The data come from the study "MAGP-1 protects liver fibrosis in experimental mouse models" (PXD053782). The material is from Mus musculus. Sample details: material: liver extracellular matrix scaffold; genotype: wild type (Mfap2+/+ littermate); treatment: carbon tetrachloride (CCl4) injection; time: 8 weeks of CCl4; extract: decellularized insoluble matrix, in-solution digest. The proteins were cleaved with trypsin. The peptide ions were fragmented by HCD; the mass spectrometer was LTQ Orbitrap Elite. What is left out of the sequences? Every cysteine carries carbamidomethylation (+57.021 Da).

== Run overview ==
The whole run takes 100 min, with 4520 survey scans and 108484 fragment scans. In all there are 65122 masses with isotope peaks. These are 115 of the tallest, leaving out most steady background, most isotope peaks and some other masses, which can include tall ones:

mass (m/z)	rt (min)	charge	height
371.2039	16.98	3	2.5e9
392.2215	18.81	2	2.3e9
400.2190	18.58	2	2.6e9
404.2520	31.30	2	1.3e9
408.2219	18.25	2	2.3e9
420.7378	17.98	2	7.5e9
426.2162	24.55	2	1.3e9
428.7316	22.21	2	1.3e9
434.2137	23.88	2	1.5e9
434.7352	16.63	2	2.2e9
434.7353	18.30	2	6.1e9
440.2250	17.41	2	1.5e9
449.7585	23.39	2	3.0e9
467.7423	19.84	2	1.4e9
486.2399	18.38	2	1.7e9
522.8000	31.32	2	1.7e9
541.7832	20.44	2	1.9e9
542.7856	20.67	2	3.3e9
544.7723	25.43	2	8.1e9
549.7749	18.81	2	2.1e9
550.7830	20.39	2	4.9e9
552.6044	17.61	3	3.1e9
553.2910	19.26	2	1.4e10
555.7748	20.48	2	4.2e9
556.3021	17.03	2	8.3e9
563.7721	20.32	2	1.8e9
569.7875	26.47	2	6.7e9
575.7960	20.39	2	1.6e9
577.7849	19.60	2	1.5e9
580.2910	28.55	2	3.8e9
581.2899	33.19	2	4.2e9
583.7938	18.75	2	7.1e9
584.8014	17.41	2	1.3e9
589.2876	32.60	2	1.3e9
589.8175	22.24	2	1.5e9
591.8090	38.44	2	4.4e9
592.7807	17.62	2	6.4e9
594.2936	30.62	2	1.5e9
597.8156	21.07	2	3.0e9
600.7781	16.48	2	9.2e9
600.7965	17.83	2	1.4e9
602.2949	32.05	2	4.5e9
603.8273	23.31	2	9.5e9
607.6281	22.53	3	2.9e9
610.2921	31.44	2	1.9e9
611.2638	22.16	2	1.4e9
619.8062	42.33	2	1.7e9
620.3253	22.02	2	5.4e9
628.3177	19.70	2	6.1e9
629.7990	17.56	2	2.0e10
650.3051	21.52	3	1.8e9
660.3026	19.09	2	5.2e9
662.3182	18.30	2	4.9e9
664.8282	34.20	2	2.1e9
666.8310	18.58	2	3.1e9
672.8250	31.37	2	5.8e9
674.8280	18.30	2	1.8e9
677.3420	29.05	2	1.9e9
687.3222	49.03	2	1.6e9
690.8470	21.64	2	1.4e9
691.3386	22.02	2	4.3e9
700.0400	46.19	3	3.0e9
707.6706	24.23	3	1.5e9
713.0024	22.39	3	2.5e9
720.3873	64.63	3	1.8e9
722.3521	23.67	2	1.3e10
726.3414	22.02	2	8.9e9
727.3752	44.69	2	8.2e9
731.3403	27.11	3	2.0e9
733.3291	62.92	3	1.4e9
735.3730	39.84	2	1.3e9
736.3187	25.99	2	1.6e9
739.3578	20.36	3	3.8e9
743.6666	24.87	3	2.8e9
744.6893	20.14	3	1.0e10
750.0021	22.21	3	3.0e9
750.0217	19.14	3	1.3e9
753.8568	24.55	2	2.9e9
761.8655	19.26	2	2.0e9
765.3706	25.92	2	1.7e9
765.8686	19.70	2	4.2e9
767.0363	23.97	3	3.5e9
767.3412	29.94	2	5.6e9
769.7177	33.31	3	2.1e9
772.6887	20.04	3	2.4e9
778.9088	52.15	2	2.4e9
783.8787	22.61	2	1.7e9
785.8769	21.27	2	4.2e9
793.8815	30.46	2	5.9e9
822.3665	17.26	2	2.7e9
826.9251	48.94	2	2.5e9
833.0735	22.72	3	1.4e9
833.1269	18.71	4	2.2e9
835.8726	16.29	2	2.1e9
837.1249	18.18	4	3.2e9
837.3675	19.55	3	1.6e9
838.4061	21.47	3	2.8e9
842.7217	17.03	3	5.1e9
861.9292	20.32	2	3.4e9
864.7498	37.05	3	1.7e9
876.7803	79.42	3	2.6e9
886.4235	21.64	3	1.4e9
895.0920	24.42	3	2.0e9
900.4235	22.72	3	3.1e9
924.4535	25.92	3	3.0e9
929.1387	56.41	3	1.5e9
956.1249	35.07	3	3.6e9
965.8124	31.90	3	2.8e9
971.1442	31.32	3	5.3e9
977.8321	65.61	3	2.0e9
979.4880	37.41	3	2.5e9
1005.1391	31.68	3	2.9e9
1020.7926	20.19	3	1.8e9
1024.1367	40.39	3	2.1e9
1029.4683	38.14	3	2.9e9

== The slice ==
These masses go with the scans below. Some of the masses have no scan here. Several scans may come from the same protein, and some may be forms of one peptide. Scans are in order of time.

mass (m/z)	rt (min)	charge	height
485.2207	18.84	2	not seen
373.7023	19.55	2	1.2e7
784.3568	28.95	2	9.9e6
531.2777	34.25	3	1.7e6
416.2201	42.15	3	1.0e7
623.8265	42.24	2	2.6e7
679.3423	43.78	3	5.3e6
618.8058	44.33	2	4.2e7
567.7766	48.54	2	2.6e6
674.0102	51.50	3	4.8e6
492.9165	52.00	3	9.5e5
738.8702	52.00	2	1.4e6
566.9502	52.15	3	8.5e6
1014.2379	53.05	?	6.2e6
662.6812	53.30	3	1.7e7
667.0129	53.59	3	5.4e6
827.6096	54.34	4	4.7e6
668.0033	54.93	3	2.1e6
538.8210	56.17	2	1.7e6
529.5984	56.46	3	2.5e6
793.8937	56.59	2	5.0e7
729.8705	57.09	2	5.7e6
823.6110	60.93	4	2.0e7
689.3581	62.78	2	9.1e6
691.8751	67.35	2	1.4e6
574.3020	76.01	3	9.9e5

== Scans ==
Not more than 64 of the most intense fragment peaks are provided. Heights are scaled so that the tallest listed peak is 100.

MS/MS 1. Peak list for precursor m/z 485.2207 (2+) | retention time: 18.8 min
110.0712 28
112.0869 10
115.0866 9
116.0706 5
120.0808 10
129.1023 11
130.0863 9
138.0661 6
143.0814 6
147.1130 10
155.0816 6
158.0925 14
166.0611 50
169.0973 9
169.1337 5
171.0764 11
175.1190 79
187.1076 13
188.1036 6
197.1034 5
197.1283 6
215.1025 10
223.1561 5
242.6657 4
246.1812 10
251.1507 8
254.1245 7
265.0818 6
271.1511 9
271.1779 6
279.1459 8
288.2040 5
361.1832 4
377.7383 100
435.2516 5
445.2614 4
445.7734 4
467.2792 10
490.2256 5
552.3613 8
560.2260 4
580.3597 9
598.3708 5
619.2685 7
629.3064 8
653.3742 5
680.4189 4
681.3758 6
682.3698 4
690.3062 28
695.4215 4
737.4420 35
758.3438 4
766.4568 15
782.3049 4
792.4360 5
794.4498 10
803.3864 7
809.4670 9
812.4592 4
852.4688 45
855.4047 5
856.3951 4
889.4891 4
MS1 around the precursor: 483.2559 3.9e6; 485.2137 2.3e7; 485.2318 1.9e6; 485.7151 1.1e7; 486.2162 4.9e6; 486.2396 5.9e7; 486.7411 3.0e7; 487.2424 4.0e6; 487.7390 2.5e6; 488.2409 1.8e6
Suggested sequence: NPSYM[Oxidation]DVK
Conf.: 0.90
From: Microsomal triglyceride transfer protein large subunit (Mttp, O08601)
Peaks accounted for: 129.10 [y1-H2O], 130.09 [y1-NH3], 147.11 [y1], 246.18 [y2], 490.23 [y4-H2O], 758.34 [y6], 855.40 [y7]

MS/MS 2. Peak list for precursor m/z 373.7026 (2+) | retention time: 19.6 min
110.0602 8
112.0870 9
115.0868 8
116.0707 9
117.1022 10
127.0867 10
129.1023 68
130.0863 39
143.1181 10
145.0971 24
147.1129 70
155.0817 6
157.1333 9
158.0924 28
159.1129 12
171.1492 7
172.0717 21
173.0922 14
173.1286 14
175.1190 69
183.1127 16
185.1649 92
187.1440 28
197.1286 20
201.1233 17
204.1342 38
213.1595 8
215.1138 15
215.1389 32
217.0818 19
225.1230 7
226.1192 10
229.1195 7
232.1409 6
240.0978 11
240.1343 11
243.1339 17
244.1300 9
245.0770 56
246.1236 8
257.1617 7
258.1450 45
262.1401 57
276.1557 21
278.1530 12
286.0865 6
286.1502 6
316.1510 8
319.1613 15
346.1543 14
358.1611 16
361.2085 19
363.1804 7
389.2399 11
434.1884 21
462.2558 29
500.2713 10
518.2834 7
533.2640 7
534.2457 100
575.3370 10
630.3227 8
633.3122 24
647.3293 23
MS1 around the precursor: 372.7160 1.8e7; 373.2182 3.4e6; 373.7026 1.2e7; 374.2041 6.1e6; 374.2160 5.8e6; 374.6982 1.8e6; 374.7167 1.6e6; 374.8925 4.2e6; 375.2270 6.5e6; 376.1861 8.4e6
Suggested sequence: VIGNMGR
Conf.: 0.95
From: Apolipoprotein B-100 (Apob, E9Q414)
Peaks accounted for: 112.09 [immonium R-NH3], 158.09 [y1-NH3], 175.12 [y1], 185.16 [a2], 213.16 [b2], 215.11 [y2-NH3], 232.14 [y2], 346.15 [y3-NH3], 363.18 [y3], 534.25 [y5], 647.33 [y6]

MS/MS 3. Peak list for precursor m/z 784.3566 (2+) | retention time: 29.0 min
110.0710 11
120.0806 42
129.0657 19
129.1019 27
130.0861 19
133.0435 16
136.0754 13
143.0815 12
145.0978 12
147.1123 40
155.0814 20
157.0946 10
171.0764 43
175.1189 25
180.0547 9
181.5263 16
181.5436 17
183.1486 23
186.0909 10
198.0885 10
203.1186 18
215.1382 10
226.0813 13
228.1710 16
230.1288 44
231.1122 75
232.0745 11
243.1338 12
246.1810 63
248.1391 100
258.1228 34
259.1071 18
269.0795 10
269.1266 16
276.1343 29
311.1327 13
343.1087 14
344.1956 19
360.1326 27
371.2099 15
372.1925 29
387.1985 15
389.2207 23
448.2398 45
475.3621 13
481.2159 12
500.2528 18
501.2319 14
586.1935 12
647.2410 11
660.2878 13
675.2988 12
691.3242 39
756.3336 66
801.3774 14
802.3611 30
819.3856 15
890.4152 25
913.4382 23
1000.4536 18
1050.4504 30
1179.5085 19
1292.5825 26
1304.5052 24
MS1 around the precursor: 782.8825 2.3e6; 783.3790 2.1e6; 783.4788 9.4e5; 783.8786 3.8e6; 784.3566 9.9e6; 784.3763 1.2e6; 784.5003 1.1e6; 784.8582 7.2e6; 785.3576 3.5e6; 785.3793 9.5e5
Suggested sequence: QFLECAQNQ[Deamidated]SDVK
Conf.: 0.55
Could also be: QFLECAQN[Deamidated]QSDVK, probability 0.45
Same sequence; the site is what is uncertain.
From: Coiled-coil-helix-coiled-coil-helix domain-containing protein 2 (Chchd2, Q9D1L0)
Peaks accounted for (top candidate): 120.08 [immonium F], 129.10 [y1-H2O], 130.09 [y1-NH3], 133.04 [immonium C(cam)], 147.11 [y1], 215.14 [internal LE-CO], 228.17 [y2-H2O], 232.07 [internal CA], 243.13 [internal LE], 246.18 [y2], 248.14 [a2], 258.12 [b2-H2O], 259.11 [b2-NH3], 276.13 [b2], 360.13 [internal CAQ], 371.21 [b3-H2O], 372.19 [b3-NH3], 389.22 [b3], 448.24 [y4], 500.25 [b4-H2O], 501.23 [b4-NH3], 660.29 [b5-H2O], 691.32 [y6], 801.38 [y7-H2O], 802.36 [y7-NH3], 819.39 [y7], 890.42 [y8], 1050.45 [y9], 1179.51 [y10], 1292.58 [y11], 1304.51 [b11-H2O]

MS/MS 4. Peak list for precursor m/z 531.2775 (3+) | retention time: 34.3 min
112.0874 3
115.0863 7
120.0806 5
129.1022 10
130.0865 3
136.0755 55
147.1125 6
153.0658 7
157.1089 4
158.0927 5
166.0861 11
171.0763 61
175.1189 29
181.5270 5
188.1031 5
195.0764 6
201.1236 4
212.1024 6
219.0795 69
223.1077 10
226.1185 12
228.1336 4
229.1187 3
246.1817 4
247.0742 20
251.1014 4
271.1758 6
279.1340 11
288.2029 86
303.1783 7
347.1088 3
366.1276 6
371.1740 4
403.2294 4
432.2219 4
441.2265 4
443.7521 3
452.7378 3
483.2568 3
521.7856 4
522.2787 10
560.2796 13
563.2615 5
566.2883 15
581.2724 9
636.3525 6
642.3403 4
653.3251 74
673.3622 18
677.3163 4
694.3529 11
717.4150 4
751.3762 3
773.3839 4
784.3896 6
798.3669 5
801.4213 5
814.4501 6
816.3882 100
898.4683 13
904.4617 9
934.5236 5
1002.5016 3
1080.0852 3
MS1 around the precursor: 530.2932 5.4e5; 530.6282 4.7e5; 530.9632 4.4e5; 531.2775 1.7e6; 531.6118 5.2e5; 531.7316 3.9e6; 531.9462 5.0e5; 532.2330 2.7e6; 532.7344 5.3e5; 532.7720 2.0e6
Suggested sequence: NPNPSALPQLQEQR
Conf.: 0.99
From: Alpha-2-antiplasmin (Serpinf2, Q61247)
Peaks accounted for: 112.09 [immonium R-NH3], 157.11 [y1-H2O], 158.09 [y1-NH3], 175.12 [y1], 195.08 [b2-NH3], 212.10 [b2], 303.18 [y2], 432.22 [y3], 441.23 [y7-NH3^2], 560.28 [y4], 563.26 [b6-H2O], 581.27 [b6], 673.36 [y5], 694.35 [b7], 784.39 [y6-NH3], 801.42 [y6], 898.47 [y7]

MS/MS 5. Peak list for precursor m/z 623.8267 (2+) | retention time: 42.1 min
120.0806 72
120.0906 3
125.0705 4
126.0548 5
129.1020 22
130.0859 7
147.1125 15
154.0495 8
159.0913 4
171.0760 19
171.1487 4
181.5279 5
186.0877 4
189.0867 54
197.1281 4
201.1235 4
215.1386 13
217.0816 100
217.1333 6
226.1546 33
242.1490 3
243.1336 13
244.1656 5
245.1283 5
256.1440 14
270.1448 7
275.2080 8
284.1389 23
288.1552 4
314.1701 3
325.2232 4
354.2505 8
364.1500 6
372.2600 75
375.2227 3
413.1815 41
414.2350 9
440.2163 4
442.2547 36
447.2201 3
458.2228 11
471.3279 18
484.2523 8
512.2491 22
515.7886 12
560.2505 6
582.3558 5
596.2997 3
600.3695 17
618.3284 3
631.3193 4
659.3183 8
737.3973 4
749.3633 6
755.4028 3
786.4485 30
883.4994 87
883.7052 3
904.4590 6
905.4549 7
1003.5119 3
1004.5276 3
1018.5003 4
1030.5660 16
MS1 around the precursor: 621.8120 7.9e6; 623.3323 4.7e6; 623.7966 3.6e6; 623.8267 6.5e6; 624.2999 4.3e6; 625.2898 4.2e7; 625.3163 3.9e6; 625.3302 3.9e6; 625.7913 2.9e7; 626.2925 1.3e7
Suggested sequence: SEFPWEVPKK
Conf.: 0.99
From: S-adenosylmethionine synthase isoform type-1 (Mat1a, Q91X83)
Peaks accounted for: 120.08 [immonium F], 129.10 [y1-H2O], 130.09 [y1-NH3], 147.11 [y1], 159.09 [immonium W], 189.09 [a2], 197.13 [internal VP], 217.08 [b2], 217.13 [internal FP-CO], 226.15 [internal PK], 245.13 [internal FP], 256.14 [internal PW-CO], 275.21 [y2], 284.14 [internal PW], 325.22 [internal VPK], 354.25 [y3-H2O], 364.15 [b3], 372.26 [y3], 413.18 [internal PWE], 442.25 [y7^2], 471.33 [y4], 512.25 [internal PWEV], 515.79 [y8^2], 560.25 [internal EFPW], 582.36 [y5-H2O], 600.37 [y5], 737.40 [internal PWEVPK], 786.45 [y6], 883.50 [y7], 1030.57 [y8]

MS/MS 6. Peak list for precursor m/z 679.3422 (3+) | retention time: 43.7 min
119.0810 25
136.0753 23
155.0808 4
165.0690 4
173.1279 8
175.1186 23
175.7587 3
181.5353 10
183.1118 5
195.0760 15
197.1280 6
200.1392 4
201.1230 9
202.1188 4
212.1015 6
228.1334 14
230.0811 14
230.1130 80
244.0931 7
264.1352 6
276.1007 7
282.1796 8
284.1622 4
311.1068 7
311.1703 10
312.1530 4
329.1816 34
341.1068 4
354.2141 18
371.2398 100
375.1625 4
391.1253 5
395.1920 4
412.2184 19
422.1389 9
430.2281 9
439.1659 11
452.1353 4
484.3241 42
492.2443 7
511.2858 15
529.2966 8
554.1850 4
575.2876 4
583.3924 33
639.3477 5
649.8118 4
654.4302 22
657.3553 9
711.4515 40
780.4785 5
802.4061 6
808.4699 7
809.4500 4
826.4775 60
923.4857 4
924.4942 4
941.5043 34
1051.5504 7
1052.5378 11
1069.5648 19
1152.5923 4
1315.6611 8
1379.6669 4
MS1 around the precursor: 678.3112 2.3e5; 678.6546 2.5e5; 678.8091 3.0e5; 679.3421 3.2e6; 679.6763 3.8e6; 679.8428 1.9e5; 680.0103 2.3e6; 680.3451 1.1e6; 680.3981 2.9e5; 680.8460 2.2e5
Suggested sequence: TQVTVQYM[Oxidation]QDN[Deamidated]GAVIPVR
Conf.: 0.99
From: S-adenosylmethionine synthase isoform type-1 (Mat1a, Q91X83)
Peaks accounted for: 136.08 [immonium Y], 173.13 [internal VT-CO], 175.12 [y1], 183.11 [internal VT-H2O], 197.13 [internal PV], 200.14 [internal QV-CO], 201.12 [internal VT], 202.12 [a2], 212.10 [b2-H2O], 228.13 [internal QV], 230.11 [b2], 244.09 [internal QD], 276.10 [internal M[Oxidation]Q], 311.11 [internal YM[Oxidation]], 311.17 [b3-H2O], 312.15 [b3-NH3], 329.18 [b3], 354.21 [y3-NH3], 371.24 [y3], 391.13 [internal M[Oxidation]QD], 412.22 [b4-H2O], 430.23 [b4], 439.17 [internal QYM[Oxidation]], 484.32 [y4], 492.24 [internal TVQY], 511.29 [b5-H2O], 529.30 [b5], 583.39 [y5], 639.35 [b6-H2O], 654.43 [y6], 657.36 [b6], 711.45 [y7], 802.41 [b7-H2O], 809.45 [y8-NH3], 826.48 [y8], 923.49 [y9-H2O], 924.49 [y9-H2O 13C], 941.50 [y9], 1051.55 [y10-H2O], 1052.54 [y10-NH3], 1069.56 [y10], 1152.59 [y11-CH4SO], 1315.66 [y12-CH4SO], 1379.67 [y12]

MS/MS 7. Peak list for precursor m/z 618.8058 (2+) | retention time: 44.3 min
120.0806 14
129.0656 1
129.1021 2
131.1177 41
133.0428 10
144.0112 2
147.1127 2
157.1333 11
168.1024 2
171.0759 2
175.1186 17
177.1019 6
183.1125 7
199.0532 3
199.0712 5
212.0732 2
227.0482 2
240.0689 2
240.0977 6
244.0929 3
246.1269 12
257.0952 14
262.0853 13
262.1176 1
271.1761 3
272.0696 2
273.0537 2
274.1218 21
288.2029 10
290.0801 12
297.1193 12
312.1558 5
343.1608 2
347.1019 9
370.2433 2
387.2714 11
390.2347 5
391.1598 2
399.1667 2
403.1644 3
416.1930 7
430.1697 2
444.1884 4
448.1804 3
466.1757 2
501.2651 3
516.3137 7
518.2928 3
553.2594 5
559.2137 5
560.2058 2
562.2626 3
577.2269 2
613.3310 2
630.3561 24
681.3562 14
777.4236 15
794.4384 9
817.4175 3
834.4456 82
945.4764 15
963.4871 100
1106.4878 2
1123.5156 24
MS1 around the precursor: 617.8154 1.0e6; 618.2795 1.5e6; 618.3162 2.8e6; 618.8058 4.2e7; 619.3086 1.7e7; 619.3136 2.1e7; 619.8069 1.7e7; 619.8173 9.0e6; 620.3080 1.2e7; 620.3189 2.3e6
Suggested sequence: LCEGFNEVLR
Conf.: 0.99
From: Coiled-coil-helix-coiled-coil-helix domain-containing protein 2 (Chchd2, Q9D1L0)
Peaks accounted for: 120.08 [immonium F], 133.04 [immonium C(cam)], 175.12 [y1], 244.09 [internal NE], 246.13 [a2], 262.09 [internal CE-CO], 262.12 [internal FN], 271.18 [y2-NH3], 272.07 [internal CE-H2O], 274.12 [b2], 288.20 [y2], 290.08 [internal CE], 343.16 [internal NEV], 347.10 [internal CEG], 370.24 [y3-NH3], 387.27 [y3], 391.16 [internal FNE], 403.16 [b3], 448.18 [internal EGFN], 516.31 [y4], 553.26 [y9-H2O^2], 562.26 [y9^2], 613.33 [y5-NH3], 630.36 [y5], 777.42 [y6], 817.42 [y7-NH3], 834.45 [y7], 945.48 [y8-H2O], 963.49 [y8], 1106.49 [y9-NH3], 1123.52 [y9]

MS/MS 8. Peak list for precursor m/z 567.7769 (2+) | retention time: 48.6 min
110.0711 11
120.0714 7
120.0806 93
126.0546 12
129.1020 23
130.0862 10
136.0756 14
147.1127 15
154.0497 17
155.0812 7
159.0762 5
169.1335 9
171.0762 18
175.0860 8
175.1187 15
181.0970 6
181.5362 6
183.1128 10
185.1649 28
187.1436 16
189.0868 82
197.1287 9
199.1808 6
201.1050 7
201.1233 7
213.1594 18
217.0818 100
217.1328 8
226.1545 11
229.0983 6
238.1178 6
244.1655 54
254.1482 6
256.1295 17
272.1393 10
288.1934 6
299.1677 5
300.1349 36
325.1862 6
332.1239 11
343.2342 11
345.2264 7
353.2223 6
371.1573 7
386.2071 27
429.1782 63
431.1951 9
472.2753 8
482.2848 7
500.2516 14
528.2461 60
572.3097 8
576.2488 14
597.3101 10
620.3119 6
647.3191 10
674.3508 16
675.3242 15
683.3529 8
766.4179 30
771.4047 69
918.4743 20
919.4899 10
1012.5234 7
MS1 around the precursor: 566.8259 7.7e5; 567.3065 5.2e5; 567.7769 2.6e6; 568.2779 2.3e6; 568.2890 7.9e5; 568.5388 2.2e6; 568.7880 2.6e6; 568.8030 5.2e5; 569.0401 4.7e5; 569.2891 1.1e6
Compared with scan 5, this peptide measures about 112.10 Da lighter. Shared peaks include scan 5's b2 and y1. Moved by the same mass, divided by the ion's charge: that scan's y6 to 674.35 (y5 here), y7 to 771.40 (y6 here), y7^2 to 386.21 (y6^2 here), y8 to 918.47 (y7 here).
Suggested sequence: SEFPW[Oxidation]EVPK
Conf.: 0.70
From: S-adenosylmethionine synthase isoform type-1 (Mat1a, Q91X83), if the peptide is right
Peaks accounted for: 120.08 [immonium F], 129.10 [y1-H2O], 130.09 [y1-NH3], 147.11 [y1], 169.13 [internal VP-CO], 189.09 [a2], 197.13 [internal VP], 217.08 [b2], 226.15 [y2-H2O], 244.17 [y2], 272.14 [internal PW[Oxidation]-CO], 300.13 [internal PW[Oxidation]], 332.12 [internal W[Oxidation]E], 343.23 [y3], 386.21 [y6^2], 429.18 [internal PW[Oxidation]E], 431.20 [internal W[Oxidation]EV], 472.28 [y4], 528.25 [internal PW[Oxidation]EV], 576.25 [internal EFPW[Oxidation]], 674.35 [y5], 771.40 [y6], 918.47 [y7]

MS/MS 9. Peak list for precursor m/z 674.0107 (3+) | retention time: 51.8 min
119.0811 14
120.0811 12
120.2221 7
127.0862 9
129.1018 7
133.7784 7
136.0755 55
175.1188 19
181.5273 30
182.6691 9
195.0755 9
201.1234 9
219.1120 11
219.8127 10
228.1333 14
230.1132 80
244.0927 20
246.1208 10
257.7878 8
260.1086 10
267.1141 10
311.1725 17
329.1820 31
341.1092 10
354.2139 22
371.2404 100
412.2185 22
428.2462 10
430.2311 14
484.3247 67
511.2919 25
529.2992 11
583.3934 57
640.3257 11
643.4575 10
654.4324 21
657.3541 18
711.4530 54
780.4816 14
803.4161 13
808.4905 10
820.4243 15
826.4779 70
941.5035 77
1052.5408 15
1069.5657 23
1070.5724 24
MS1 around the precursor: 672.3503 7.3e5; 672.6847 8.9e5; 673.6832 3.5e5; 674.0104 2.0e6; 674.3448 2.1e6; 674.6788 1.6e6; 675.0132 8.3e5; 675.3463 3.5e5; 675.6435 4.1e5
Compared with scan 6, the neutral mass is about 15.99 Da lighter. Recurring here: that scan's y3, y4, y5, y6, y7, y8, y9 and y10.
Suggested sequence: TQVTVQYMQDN[Deamidated]GAVIPVR
Conf.: 0.99
From: S-adenosylmethionine synthase isoform type-1 (Mat1a, Q91X83)
Peaks accounted for: 136.08 [immonium Y], 175.12 [y1], 201.12 [internal VT], 228.13 [internal QV], 230.11 [b2], 244.09 [internal QD], 260.11 [internal MQ], 311.17 [b3-H2O], 329.18 [b3], 354.21 [y3-NH3], 371.24 [y3], 412.22 [b4-H2O], 430.23 [b4], 484.32 [y4], 511.29 [b5-H2O], 529.30 [b5], 583.39 [y5], 640.33 [b6-NH3], 654.43 [y6], 657.35 [b6], 711.45 [y7], 820.42 [b7], 826.48 [y8], 941.50 [y9], 1052.54 [y10-NH3], 1069.57 [y10], 1070.57 [y10 13C]

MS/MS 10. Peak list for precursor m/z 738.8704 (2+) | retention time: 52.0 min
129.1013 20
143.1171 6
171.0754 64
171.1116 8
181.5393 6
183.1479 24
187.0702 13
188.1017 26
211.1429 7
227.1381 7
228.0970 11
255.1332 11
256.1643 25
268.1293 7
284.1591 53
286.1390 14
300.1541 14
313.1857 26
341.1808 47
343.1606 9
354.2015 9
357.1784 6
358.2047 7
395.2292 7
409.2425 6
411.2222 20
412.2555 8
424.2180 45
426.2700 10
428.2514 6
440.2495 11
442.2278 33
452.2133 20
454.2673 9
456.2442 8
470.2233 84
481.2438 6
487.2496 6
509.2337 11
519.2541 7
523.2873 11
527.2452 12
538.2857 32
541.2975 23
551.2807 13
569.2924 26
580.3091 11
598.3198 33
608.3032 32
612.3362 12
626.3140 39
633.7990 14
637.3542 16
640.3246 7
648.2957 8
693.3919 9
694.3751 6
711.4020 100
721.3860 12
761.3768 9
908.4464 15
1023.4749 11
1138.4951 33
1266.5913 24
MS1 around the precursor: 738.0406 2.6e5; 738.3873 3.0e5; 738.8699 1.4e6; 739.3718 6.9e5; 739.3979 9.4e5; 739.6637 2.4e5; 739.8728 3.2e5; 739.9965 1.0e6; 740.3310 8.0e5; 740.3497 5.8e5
Suggested sequence: PIKDDFLEQSER
Conf.: 0.99
From: Alpha-2-antiplasmin (Serpinf2, Q61247)
Peaks accounted for: 183.15 [a2], 211.14 [b2], 426.27 [a4], 454.27 [b4], 519.25 [y4], 541.30 [a5], 551.28 [b5-H2O], 569.29 [b5], 633.80 [y10^2], 648.30 [y5], 761.38 [y6], 908.45 [y7], 1023.47 [y8], 1138.50 [y9], 1266.59 [y10]

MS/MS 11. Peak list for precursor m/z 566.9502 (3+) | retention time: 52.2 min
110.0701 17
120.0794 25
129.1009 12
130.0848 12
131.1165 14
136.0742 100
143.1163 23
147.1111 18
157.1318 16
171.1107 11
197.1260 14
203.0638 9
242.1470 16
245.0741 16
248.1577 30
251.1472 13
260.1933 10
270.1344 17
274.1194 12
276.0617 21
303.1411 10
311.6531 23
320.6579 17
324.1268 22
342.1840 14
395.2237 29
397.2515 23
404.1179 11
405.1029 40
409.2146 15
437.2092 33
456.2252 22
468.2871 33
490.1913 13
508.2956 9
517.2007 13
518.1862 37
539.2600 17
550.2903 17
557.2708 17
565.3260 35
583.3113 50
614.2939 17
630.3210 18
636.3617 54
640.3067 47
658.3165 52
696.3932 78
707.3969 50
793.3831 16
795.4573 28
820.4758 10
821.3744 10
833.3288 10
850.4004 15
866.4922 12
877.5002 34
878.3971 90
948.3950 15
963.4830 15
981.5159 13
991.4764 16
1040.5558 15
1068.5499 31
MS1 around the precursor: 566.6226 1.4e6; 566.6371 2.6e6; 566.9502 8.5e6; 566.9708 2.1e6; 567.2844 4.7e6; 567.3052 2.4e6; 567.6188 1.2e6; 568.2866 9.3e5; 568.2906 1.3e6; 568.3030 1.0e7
Suggested sequence: ICDQ[Deamidated]ISDAVLDAHLK
Conf.: 0.95
From: S-adenosylmethionine synthase isoform type-1 (Mat1a, Q91X83)
Peaks accounted for: 110.07 [immonium H], 129.10 [y1-H2O], 130.08 [y1-NH3], 147.11 [y1], 260.19 [y2], 274.12 [b2], 324.13 [internal DAH], 397.25 [y3], 405.10 [internal CDQ[Deamidated]], 437.21 [internal LDAH], 468.29 [y4], 490.19 [a4], 518.19 [b4], 583.31 [y5], 696.39 [y6], 793.38 [y14^2], 795.46 [y7], 833.33 [b7], 866.49 [y8], 981.52 [y9], 1068.55 [y10]

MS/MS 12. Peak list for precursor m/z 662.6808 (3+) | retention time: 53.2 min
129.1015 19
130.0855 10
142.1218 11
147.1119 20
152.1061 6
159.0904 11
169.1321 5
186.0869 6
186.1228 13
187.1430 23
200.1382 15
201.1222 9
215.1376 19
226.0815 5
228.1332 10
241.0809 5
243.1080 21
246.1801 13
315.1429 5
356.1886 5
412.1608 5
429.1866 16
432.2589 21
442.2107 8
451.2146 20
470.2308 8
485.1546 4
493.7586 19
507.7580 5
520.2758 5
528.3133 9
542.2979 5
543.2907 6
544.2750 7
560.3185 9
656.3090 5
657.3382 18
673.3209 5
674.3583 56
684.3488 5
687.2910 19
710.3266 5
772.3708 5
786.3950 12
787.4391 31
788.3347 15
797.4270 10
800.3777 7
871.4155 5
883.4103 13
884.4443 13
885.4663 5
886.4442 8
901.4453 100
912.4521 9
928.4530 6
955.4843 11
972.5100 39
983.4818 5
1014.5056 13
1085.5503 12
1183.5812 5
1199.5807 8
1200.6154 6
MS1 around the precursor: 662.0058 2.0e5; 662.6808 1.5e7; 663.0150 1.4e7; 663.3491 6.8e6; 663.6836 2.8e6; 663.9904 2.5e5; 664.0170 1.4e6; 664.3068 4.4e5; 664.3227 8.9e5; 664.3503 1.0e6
Suggested sequence: LTGKQEEDLANINQWVK
Conf.: 0.99
From: Alpha-2-antiplasmin (Serpinf2, Q61247)
Peaks accounted for: 129.10 [y1-H2O], 130.09 [y1-NH3], 147.11 [y1], 159.09 [immonium W], 186.09 [internal AN], 186.12 [internal GK], 187.14 [a2], 200.14 [internal NI-CO], 215.14 [b2], 228.13 [internal NI], 243.11 [internal NQ], 246.18 [y2], 315.14 [internal QW], 356.19 [internal INQ], 429.19 [internal NQW], 432.26 [y3], 442.21 [b8-H2O^2], 451.21 [b8^2], 470.23 [internal NINQ], 507.76 [b9^2], 528.31 [b5], 543.29 [y4-NH3], 560.32 [y4], 657.34 [y5-NH3], 674.36 [y5], 786.40 [b7], 787.44 [y6], 883.41 [b8-H2O], 884.44 [y7-NH3], 886.44 [y15^2], 928.45 [y16-NH3^2], 955.48 [y8-NH3], 972.51 [y8], 1014.51 [b9], 1085.55 [b10], 1199.58 [b11], 1200.62 [y10]

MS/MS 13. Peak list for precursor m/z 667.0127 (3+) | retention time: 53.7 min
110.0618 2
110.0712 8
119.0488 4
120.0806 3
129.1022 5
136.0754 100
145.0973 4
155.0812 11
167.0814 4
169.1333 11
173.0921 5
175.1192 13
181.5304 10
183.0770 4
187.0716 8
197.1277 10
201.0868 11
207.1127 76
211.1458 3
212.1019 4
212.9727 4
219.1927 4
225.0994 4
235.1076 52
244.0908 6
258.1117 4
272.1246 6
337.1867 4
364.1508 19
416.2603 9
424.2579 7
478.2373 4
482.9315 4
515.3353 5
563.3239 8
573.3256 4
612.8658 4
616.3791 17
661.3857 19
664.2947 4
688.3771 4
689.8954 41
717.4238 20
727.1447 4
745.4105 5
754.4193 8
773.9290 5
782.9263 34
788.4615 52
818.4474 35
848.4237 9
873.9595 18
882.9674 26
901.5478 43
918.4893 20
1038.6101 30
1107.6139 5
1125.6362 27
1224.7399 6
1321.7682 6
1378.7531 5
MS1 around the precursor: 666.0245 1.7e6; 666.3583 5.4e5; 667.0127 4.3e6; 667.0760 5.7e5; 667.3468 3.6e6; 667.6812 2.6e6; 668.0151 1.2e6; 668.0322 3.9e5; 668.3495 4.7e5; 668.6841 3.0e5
Suggested sequence: YAEAGEGPVSHLATTVLQR
Conf.: 0.99
From: Microsomal triglyceride transfer protein large subunit (Mttp, O08601)
Peaks accounted for: 110.07 [immonium H], 136.08 [immonium Y], 145.10 [internal AT-CO], 155.08 [internal GP], 169.13 [internal PV-CO], 173.09 [internal AT], 175.12 [y1], 183.08 [internal AE-H2O], 187.07 [internal GE], 197.13 [internal PV], 201.09 [internal AE], 207.11 [a2], 225.10 [internal SH], 235.11 [b2], 272.12 [internal AEA], 364.15 [b3], 416.26 [y3], 515.34 [y4], 563.32 [y10^2], 612.87 [y11^2], 616.38 [y5], 661.39 [y12^2], 689.90 [y13^2], 717.42 [y6], 745.41 [y14-H2O^2], 754.42 [y14^2], 773.93 [y15-H2O^2], 782.93 [y15^2], 788.46 [y7], 818.45 [y16^2], 873.96 [y17-H2O^2], 882.97 [y17^2], 901.55 [y8], 918.49 [y18^2], 1038.61 [y9], 1107.61 [y10-H2O], 1125.64 [y10], 1321.77 [y12]

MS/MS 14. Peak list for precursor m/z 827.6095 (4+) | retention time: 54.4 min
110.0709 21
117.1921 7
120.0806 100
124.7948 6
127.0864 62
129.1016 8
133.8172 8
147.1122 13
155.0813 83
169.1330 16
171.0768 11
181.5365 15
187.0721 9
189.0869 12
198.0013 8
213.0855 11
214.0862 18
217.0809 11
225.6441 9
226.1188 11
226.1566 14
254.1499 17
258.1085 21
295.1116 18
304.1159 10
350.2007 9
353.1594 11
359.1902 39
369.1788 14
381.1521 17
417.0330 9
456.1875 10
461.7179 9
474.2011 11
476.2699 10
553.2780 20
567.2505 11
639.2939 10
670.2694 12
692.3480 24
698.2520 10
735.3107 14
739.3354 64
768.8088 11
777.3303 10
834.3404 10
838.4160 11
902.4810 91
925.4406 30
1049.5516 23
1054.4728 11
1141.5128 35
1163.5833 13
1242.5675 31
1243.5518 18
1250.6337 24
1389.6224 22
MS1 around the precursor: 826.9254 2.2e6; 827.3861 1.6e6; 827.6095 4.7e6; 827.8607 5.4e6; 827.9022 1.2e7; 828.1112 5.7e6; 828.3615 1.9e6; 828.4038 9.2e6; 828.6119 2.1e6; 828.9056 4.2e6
Suggested sequence: GPVDGLCDHSLSEEGAFM[Oxidation]FTSESVGEGHPDK
Conf.: 0.90
From: S-adenosylmethionine synthase isoform type-1 (Mat1a, Q91X83)
Peaks accounted for: 110.07 [immonium H], 120.08 [immonium F], 127.09 [a2], 129.10 [y1-H2O], 147.11 [y1], 155.08 [b2], 171.08 [internal TS-H2O], 187.07 [internal EG], 189.09 [internal TS], 213.09 [internal PD], 217.08 [internal SE], 226.16 [a3], 254.15 [b3], 258.11 [internal EGA], 295.11 [internal FM[Oxidation]], 304.12 [internal SES], 359.19 [y3], 369.18 [b4], 381.15 [internal GEGH], 553.28 [y5], 567.25 [b11-H2O^2], 739.34 [y7], 777.33 [b15^2], 838.42 [y8], 925.44 [y9], 1054.47 [y10], 1141.51 [y11], 1242.57 [y12], 1389.62 [y13]

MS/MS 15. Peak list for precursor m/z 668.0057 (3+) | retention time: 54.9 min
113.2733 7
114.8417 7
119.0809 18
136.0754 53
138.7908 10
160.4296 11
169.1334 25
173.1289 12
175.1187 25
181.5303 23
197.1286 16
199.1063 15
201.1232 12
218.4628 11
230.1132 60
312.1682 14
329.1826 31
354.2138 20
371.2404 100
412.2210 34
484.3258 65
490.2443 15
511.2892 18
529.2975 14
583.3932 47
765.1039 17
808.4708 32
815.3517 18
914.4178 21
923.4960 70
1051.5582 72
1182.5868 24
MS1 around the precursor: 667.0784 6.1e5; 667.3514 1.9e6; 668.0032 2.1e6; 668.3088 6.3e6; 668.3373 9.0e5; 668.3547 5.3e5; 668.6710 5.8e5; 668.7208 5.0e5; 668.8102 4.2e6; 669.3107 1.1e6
Compared with scan 9, this peptide measures about 18.02 Da lighter. Shared peaks include that scan's b2, b3, b5, y1, y3, y4 and y5. Shifted by that mass: scan 9's y8 to 808.47, y9 to 923.50, y10 to 1051.56.
Suggested sequence: TQVTVQYMQDN[Ammonia-loss]GAVIPVR
Conf.: 0.70
From: S-adenosylmethionine synthase isoform type-1 (Mat1a, Q91X83), if the peptide is right
Peaks accounted for: 136.08 [immonium Y], 169.13 [internal PV-CO], 173.13 [internal VT-CO], 175.12 [y1], 197.13 [internal PV], 201.12 [internal VT], 230.11 [b2], 329.18 [b3], 354.21 [y3-NH3], 371.24 [y3], 412.22 [b4-H2O], 484.33 [y4], 511.29 [b5-H2O], 529.30 [b5], 583.39 [y5], 808.47 [y8], 923.50 [y9], 1051.56 [y10], 1182.59 [y11]

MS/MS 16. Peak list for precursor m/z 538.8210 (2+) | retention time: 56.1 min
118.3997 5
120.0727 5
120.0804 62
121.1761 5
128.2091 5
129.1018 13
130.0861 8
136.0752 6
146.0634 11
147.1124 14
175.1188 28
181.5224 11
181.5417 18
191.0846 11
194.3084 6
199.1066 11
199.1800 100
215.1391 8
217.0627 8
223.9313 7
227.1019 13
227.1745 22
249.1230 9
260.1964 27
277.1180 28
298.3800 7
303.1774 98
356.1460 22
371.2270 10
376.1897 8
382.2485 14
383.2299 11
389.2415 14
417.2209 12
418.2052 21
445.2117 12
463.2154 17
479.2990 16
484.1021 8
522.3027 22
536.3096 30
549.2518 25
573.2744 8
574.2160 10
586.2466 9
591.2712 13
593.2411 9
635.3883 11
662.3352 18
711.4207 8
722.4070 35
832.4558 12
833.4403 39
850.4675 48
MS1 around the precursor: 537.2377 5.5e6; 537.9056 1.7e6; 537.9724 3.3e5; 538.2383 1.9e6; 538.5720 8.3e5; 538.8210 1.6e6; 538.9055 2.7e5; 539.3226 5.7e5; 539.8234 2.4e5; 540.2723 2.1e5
Suggested sequence: LIQSVFEIK
Conf.: 0.99
From: Exocyst complex component 5 (Exoc5, Q3TPX4)
Peaks accounted for: 120.08 [immonium F], 129.10 [y1-H2O], 130.09 [y1-NH3], 147.11 [y1], 199.18 [a2], 227.17 [b2], 249.12 [internal FE-CO], 260.20 [y2], 277.12 [internal FE], 371.23 [y3-H2O], 376.19 [internal VFE], 389.24 [y3], 417.22 [y7-NH3^2], 463.22 [internal SVFE], 536.31 [y4], 722.41 [y6], 832.46 [y7-H2O], 833.44 [y7-NH3], 850.47 [y7]

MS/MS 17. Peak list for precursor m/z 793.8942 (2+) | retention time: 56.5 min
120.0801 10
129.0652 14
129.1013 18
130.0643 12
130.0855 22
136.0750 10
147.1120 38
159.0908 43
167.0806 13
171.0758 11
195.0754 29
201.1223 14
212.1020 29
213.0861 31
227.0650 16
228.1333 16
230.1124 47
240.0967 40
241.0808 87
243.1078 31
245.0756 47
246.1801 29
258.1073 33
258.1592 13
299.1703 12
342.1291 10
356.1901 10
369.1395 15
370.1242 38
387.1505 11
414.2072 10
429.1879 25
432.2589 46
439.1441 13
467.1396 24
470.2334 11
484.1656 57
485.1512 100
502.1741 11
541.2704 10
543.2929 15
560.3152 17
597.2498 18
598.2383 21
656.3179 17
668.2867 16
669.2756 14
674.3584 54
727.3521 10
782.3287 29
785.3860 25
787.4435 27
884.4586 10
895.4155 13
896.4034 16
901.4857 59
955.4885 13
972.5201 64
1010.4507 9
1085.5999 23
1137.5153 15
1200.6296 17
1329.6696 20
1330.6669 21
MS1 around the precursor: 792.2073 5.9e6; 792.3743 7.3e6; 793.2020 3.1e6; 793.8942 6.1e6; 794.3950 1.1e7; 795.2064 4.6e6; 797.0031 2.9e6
Compared with scan 12, this peptide measures about 399.25 Da lighter. The peaks in common include scan 12's y1, y2, y3, y4, y5, y6, y8 and y10. Moved by the same mass: that scan's b7 to 387.15 (b3 here).
Suggested sequence: QEEDLANINQWVK
Conf.: 0.99
From: Alpha-2-antiplasmin (Serpinf2, Q61247)
Peaks accounted for: 129.10 [y1-H2O], 130.09 [y1-NH3], 147.11 [y1], 159.09 [immonium W], 227.07 [internal ED-H2O], 228.13 [internal NI], 230.11 [a2], 240.10 [b2-H2O], 241.08 [b2-NH3], 243.11 [internal NQ], 245.08 [internal ED], 246.18 [y2], 258.11 [b2], 299.17 [internal LAN], 356.19 [internal INQ], 369.14 [b3-H2O], 370.12 [b3-NH3], 387.15 [b3], 429.19 [internal NQW], 432.26 [y3], 470.23 [internal NINQ], 484.17 [b4-H2O], 485.15 [b4-NH3], 502.17 [b4], 543.29 [y4-NH3], 560.32 [y4], 597.25 [b5-H2O], 598.24 [b5-NH3], 668.29 [b6-H2O], 669.28 [b6-NH3], 674.36 [y5], 782.33 [b7-H2O], 787.44 [y6], 884.46 [y7-NH3], 895.42 [b8-H2O], 896.40 [b8-NH3], 901.49 [y7], 955.49 [y8-NH3], 972.52 [y8], 1085.60 [y9], 1137.52 [b10-H2O], 1200.63 [y10], 1329.67 [y11], 1330.67 [y11 13C]

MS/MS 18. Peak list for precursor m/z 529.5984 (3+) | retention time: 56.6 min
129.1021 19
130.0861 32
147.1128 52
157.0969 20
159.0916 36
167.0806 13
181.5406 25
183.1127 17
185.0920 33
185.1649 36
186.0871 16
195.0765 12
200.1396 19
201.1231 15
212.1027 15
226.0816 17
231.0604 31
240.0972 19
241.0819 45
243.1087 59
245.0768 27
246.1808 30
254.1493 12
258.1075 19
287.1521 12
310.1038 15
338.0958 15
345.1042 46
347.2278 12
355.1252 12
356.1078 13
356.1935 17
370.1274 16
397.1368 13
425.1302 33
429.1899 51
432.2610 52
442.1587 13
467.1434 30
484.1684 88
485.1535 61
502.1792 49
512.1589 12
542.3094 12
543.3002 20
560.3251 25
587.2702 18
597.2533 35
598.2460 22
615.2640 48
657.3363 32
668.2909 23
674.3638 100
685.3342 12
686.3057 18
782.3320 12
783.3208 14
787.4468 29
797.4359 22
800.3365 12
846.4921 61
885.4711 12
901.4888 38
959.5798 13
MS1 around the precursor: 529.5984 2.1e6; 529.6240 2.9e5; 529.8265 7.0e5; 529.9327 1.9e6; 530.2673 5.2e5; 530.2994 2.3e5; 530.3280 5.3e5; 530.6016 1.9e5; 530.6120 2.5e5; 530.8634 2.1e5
Same neutral mass as scan 17, at another charge and at about the same time. Shared peaks include scan 17's b4, y1, y2, y3, y4, y5, y6 and y7.
Suggested sequence: QEEDLANINQWVK
Conf.: 0.99
From: Alpha-2-antiplasmin (Serpinf2, Q61247)
Peaks accounted for: 129.10 [y1-H2O], 130.09 [y1-NH3], 147.11 [y1], 159.09 [immonium W], 186.09 [internal AN], 240.10 [b2-H2O], 241.08 [b2-NH3], 243.11 [internal NQ], 245.08 [internal ED], 246.18 [y2], 258.11 [b2], 356.19 [internal INQ], 370.13 [b3-NH3], 429.19 [internal NQW], 432.26 [y3], 484.17 [b4-H2O], 485.15 [b4-NH3], 502.18 [b4], 542.31 [y4-H2O], 560.33 [y4], 587.27 [a5], 597.25 [b5-H2O], 615.26 [b5], 657.34 [y5-NH3], 668.29 [b6-H2O], 674.36 [y5], 686.31 [b6], 782.33 [b7-H2O], 783.32 [b7-NH3], 787.45 [y6], 800.34 [b7], 901.49 [y7]

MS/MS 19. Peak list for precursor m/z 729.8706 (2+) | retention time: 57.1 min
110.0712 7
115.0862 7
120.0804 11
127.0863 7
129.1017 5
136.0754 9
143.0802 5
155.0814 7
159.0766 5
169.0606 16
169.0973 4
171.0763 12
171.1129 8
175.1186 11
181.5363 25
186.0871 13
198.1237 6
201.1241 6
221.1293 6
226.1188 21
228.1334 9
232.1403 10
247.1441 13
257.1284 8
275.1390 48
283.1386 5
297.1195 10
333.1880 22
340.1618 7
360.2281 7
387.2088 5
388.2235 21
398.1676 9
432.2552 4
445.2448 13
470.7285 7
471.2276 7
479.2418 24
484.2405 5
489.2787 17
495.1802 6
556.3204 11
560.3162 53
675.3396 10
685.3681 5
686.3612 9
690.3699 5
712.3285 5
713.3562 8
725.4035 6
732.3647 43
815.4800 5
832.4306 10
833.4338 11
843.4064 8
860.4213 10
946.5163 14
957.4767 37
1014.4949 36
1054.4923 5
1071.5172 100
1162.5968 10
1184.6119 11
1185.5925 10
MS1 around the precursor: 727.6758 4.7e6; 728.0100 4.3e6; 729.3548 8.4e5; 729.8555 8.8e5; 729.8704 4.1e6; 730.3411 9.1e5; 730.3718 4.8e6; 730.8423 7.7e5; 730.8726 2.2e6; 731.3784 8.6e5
Suggested sequence: [Formyl]-FVIGGPQGDAGVTGR
Conf.: 0.85
From: S-adenosylmethionine synthase isoform type-1 (Mat1a, Q91X83)
Peaks accounted for: 120.08 [immonium F], 127.09 [internal GP-CO], 155.08 [internal GP], 159.08 [internal TG], 171.11 [internal IG], 175.12 [y1], 186.09 [internal QG], 198.12 [internal PQ-CO], 201.12 [internal VT], 226.12 [internal PQ], 228.13 [internal IGG], 232.14 [y2], 247.14 [a2], 257.13 [b2-H2O], 275.14 [b2], 283.14 [internal GPQ], 333.19 [y3], 340.16 [internal GGPQ], 360.23 [a3], 388.22 [b3], 398.17 [internal PQGD], 432.26 [y4], 445.24 [b4], 470.73 [y10-NH3^2], 471.23 [y10-NH3^2 13C], 479.24 [y10^2], 489.28 [y5], 560.32 [y6], 675.34 [y7], 732.36 [y8], 860.42 [y9], 957.48 [y10], 1014.49 [y11], 1054.49 [y12-NH3], 1071.52 [y12], 1184.61 [y13]

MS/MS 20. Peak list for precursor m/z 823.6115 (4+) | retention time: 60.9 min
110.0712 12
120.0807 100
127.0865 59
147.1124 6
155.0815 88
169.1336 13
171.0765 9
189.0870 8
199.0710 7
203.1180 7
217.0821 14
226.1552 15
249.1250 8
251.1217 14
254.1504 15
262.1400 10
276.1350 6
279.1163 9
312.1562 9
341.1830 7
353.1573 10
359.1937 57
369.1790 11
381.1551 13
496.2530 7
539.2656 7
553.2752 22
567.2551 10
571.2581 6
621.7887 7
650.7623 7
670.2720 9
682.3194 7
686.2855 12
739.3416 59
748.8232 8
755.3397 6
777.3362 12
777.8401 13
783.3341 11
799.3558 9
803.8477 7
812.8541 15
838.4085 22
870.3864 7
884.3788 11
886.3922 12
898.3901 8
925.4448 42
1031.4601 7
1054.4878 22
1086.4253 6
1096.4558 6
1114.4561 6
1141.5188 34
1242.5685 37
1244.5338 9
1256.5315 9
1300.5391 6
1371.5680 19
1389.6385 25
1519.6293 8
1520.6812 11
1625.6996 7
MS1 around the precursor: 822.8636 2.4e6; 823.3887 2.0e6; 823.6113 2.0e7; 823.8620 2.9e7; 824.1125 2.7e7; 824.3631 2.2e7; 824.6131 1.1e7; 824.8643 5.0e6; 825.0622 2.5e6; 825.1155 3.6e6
Against scan 14, this peptide measures about 15.99 Da lighter. Recurring here: that scan's y5, y7, y8, y9, y10, y11, y12 and y13.
Suggested sequence: GPVDGLCDHSLSEEGAFMFTSESVGEGHPDK
Conf.: 0.99
From: S-adenosylmethionine synthase isoform type-1 (Mat1a, Q91X83)
Peaks accounted for: 110.07 [immonium H], 120.08 [immonium F], 127.09 [a2], 147.11 [y1], 155.08 [b2], 171.08 [internal TS-H2O], 189.09 [internal TS], 199.07 [internal SE-H2O], 217.08 [internal SE], 226.16 [a3], 249.13 [internal FT], 251.12 [internal FM-CO], 254.15 [b3], 262.14 [y2], 276.14 [internal GAF], 279.12 [internal FM], 312.16 [internal PVD], 341.18 [y3-H2O], 359.19 [y3], 369.18 [b4], 381.16 [internal GEGH], 496.25 [y4], 553.28 [y5], 567.26 [b11-H2O^2], 571.26 [y11^2], 621.79 [y12^2], 682.32 [y6], 739.34 [y7], 748.82 [b14^2], 777.34 [b15^2], 777.84 [b15^2 13C], 803.85 [b16-H2O^2], 812.85 [b16^2], 838.41 [y8], 886.39 [b17^2], 925.44 [y9], 1054.49 [y10], 1141.52 [y11], 1242.57 [y12], 1389.64 [y13], 1519.63 [y28^2], 1520.68 [y14]

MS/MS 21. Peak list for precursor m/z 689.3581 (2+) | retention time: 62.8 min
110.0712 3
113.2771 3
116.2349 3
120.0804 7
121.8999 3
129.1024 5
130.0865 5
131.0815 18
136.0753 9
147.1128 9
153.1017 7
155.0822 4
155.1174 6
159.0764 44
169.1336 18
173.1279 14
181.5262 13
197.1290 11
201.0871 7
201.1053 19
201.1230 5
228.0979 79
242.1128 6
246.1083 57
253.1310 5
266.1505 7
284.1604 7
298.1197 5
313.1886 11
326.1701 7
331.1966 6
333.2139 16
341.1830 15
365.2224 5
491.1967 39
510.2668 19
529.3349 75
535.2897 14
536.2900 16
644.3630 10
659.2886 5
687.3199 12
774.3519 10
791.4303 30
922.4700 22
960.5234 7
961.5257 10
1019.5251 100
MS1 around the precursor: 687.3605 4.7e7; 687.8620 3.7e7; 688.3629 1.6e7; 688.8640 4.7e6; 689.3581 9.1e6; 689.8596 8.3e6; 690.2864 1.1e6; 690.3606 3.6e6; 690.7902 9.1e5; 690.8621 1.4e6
Suggested sequence: SASLPMFDPVSVK
Conf.: 0.99
From: Apolipoprotein B-100 (Apob, E9Q414)
Peaks accounted for: 120.08 [immonium F], 129.10 [y1-H2O], 130.09 [y1-NH3], 131.08 [a2], 147.11 [y1], 159.08 [b2], 169.13 [internal PV-CO], 173.13 [internal SL-CO], 197.13 [internal PV], 201.12 [internal SL], 228.10 [b3-H2O], 246.11 [b3], 266.15 [internal PVS-H2O], 284.16 [internal PVS], 333.21 [y3], 341.18 [b4-H2O], 491.20 [internal PMFD], 510.27 [y9^2], 529.33 [y5], 644.36 [y6], 687.32 [internal PMFDPV], 791.43 [y7], 922.47 [y8], 1019.53 [y9]

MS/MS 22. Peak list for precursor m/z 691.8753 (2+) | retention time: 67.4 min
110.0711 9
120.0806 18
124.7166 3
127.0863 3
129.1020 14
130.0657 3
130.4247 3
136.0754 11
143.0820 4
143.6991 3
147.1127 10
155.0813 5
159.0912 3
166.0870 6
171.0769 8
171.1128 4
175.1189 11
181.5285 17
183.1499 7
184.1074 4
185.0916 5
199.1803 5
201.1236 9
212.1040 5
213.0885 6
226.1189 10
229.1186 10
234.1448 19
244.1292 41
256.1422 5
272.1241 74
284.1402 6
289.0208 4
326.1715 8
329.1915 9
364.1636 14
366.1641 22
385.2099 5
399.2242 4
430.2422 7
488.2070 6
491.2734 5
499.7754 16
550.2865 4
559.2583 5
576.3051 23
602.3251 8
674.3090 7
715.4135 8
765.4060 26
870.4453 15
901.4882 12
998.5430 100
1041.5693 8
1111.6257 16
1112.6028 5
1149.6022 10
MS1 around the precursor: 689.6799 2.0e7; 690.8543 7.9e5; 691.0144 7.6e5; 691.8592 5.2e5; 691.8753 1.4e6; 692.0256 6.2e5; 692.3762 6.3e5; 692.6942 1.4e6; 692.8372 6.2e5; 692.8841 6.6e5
Suggested sequence: [Formyl]-SGVLPWLRPDSK
Conf.: 0.40
Could also be: S[Formyl]GVLPWLRPDSK, probability 0.40
Same sequence; the site is what is uncertain.
From: S-adenosylmethionine synthase isoform type-1 (Mat1a, Q91X83), if the peptide is right
Peaks accounted for (top candidate): 129.10 [y1-H2O], 147.11 [y1], 159.09 [immonium W], 185.09 [internal PD-CO], 213.09 [internal PD], 234.14 [y2], 244.13 [a3], 256.14 [internal PW-CO], 272.12 [b3], 284.14 [internal PW], 385.21 [b4], 499.78 [y8^2], 602.33 [y5], 715.41 [y6], 765.41 [internal PWLRPD], 901.49 [y7], 998.54 [y8], 1111.63 [y9], 1149.60 [b10]

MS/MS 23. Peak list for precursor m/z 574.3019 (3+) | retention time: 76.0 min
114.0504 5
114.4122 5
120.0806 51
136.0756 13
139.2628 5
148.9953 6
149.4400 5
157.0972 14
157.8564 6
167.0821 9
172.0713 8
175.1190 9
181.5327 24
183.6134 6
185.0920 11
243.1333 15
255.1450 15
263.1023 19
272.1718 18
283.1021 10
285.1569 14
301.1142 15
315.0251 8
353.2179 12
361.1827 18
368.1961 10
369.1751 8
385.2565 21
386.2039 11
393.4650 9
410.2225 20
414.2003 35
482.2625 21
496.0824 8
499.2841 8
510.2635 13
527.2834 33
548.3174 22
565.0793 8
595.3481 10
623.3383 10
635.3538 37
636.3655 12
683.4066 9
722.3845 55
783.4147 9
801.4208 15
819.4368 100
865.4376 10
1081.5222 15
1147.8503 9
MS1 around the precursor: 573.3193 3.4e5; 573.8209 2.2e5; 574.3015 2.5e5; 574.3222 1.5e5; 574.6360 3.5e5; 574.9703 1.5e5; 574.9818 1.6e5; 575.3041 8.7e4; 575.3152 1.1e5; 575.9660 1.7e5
Suggested sequence: IEGNLIFDPSSYLPR
Conf.: 0.99
From: Apolipoprotein B-100 (Apob, E9Q414)
Peaks accounted for: 120.08 [immonium F], 136.08 [immonium Y], 157.10 [internal PS-CO], 167.08 [internal PS-H2O], 172.07 [internal GN], 175.12 [y1], 185.09 [internal PS], 243.13 [b2], 255.15 [y2-NH3], 263.10 [internal FD], 272.17 [y2], 283.10 [internal EGN-H2O], 285.16 [internal GNL], 301.11 [internal EGN], 385.26 [y3], 386.20 [a4], 410.22 [y7^2], 414.20 [b4], 527.28 [b5], 548.32 [y4], 623.34 [b6-NH3], 635.35 [y5], 722.38 [y6], 801.42 [y7-H2O], 819.44 [y7]

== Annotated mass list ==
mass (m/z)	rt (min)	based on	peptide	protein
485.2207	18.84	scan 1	NPSYM[Oxidation]DVK	Mttp
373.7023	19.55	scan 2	VIGNMGR	Apob
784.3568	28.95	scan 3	QFLECAQNQ[Deamidated]SDVK (site uncertain)	Chchd2
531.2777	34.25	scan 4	NPNPSALPQLQEQR	Serpinf2
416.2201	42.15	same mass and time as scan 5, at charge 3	SEFPWEVPKK	Mat1a
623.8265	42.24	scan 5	SEFPWEVPKK	Mat1a
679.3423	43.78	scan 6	TQVTVQYM[Oxidation]QDN[Deamidated]GAVIPVR	Mat1a
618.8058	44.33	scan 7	LCEGFNEVLR	Chchd2
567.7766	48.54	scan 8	SEFPW[Oxidation]EVPK (uncertain)	Mat1a, if the peptide is right
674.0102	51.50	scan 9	TQVTVQYMQDN[Deamidated]GAVIPVR	Mat1a
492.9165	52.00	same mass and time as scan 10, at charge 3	PIKDDFLEQSER	Serpinf2
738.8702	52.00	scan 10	PIKDDFLEQSER	Serpinf2
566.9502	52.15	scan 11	ICDQ[Deamidated]ISDAVLDAHLK	Mat1a
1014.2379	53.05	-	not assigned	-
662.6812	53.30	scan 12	LTGKQEEDLANINQWVK	Serpinf2
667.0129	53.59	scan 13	YAEAGEGPVSHLATTVLQR	Mttp
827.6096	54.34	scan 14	GPVDGLCDHSLSEEGAFM[Oxidation]FTSESVGEGHPDK	Mat1a
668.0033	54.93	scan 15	TQVTVQYMQDN[Ammonia-loss]GAVIPVR (uncertain)	Mat1a, if the peptide is right
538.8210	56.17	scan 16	LIQSVFEIK	Exoc5
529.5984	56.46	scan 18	QEEDLANINQWVK	Serpinf2
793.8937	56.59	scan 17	QEEDLANINQWVK	Serpinf2
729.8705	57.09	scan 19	[Formyl]-FVIGGPQGDAGVTGR	Mat1a
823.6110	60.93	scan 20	GPVDGLCDHSLSEEGAFMFTSESVGEGHPDK	Mat1a
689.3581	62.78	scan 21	SASLPMFDPVSVK	Apob
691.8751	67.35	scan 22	[Formyl]-SGVLPWLRPDSK (only a guess)	Mat1a, if the peptide is right
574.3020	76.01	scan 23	IEGNLIFDPSSYLPR	Apob

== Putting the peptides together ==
- Scans 1 and 13: 2 peptides of Microsomal triglyceride transfer protein large subunit (Mttp, O08601). These scans cover residues 492-510 and 550-557 of its 894 residues.
- Scans 2, 21 and 23: 3 peptides of Apolipoprotein B-100 (Apob, E9Q414). These scans cover residues 491-497 and 642-669 of its 4505 residues.
- Scans 3 and 7: 2 peptides of Coiled-coil-helix-coiled-coil-helix domain-containing protein 2 (Chchd2, Q9D1L0). These scans cover residues 122-144 of its 153 residues.
- Scans 4, 10, 12, 17 and 18: 4 peptides of Alpha-2-antiplasmin (Serpinf2, Q61247). These scans cover residues 173-184, 193-209 and 435-448 of its 491 residues.
- Scans 5, 6, 9, 11, 14, 19 and 20: 5 peptides of S-adenosylmethionine synthase isoform type-1 (Mat1a, Q91X83). These scans cover residues 3-48, 183-200, 251-265 and 384-393 of its 396 residues. Scans 8, 15 and 22 may belong here too.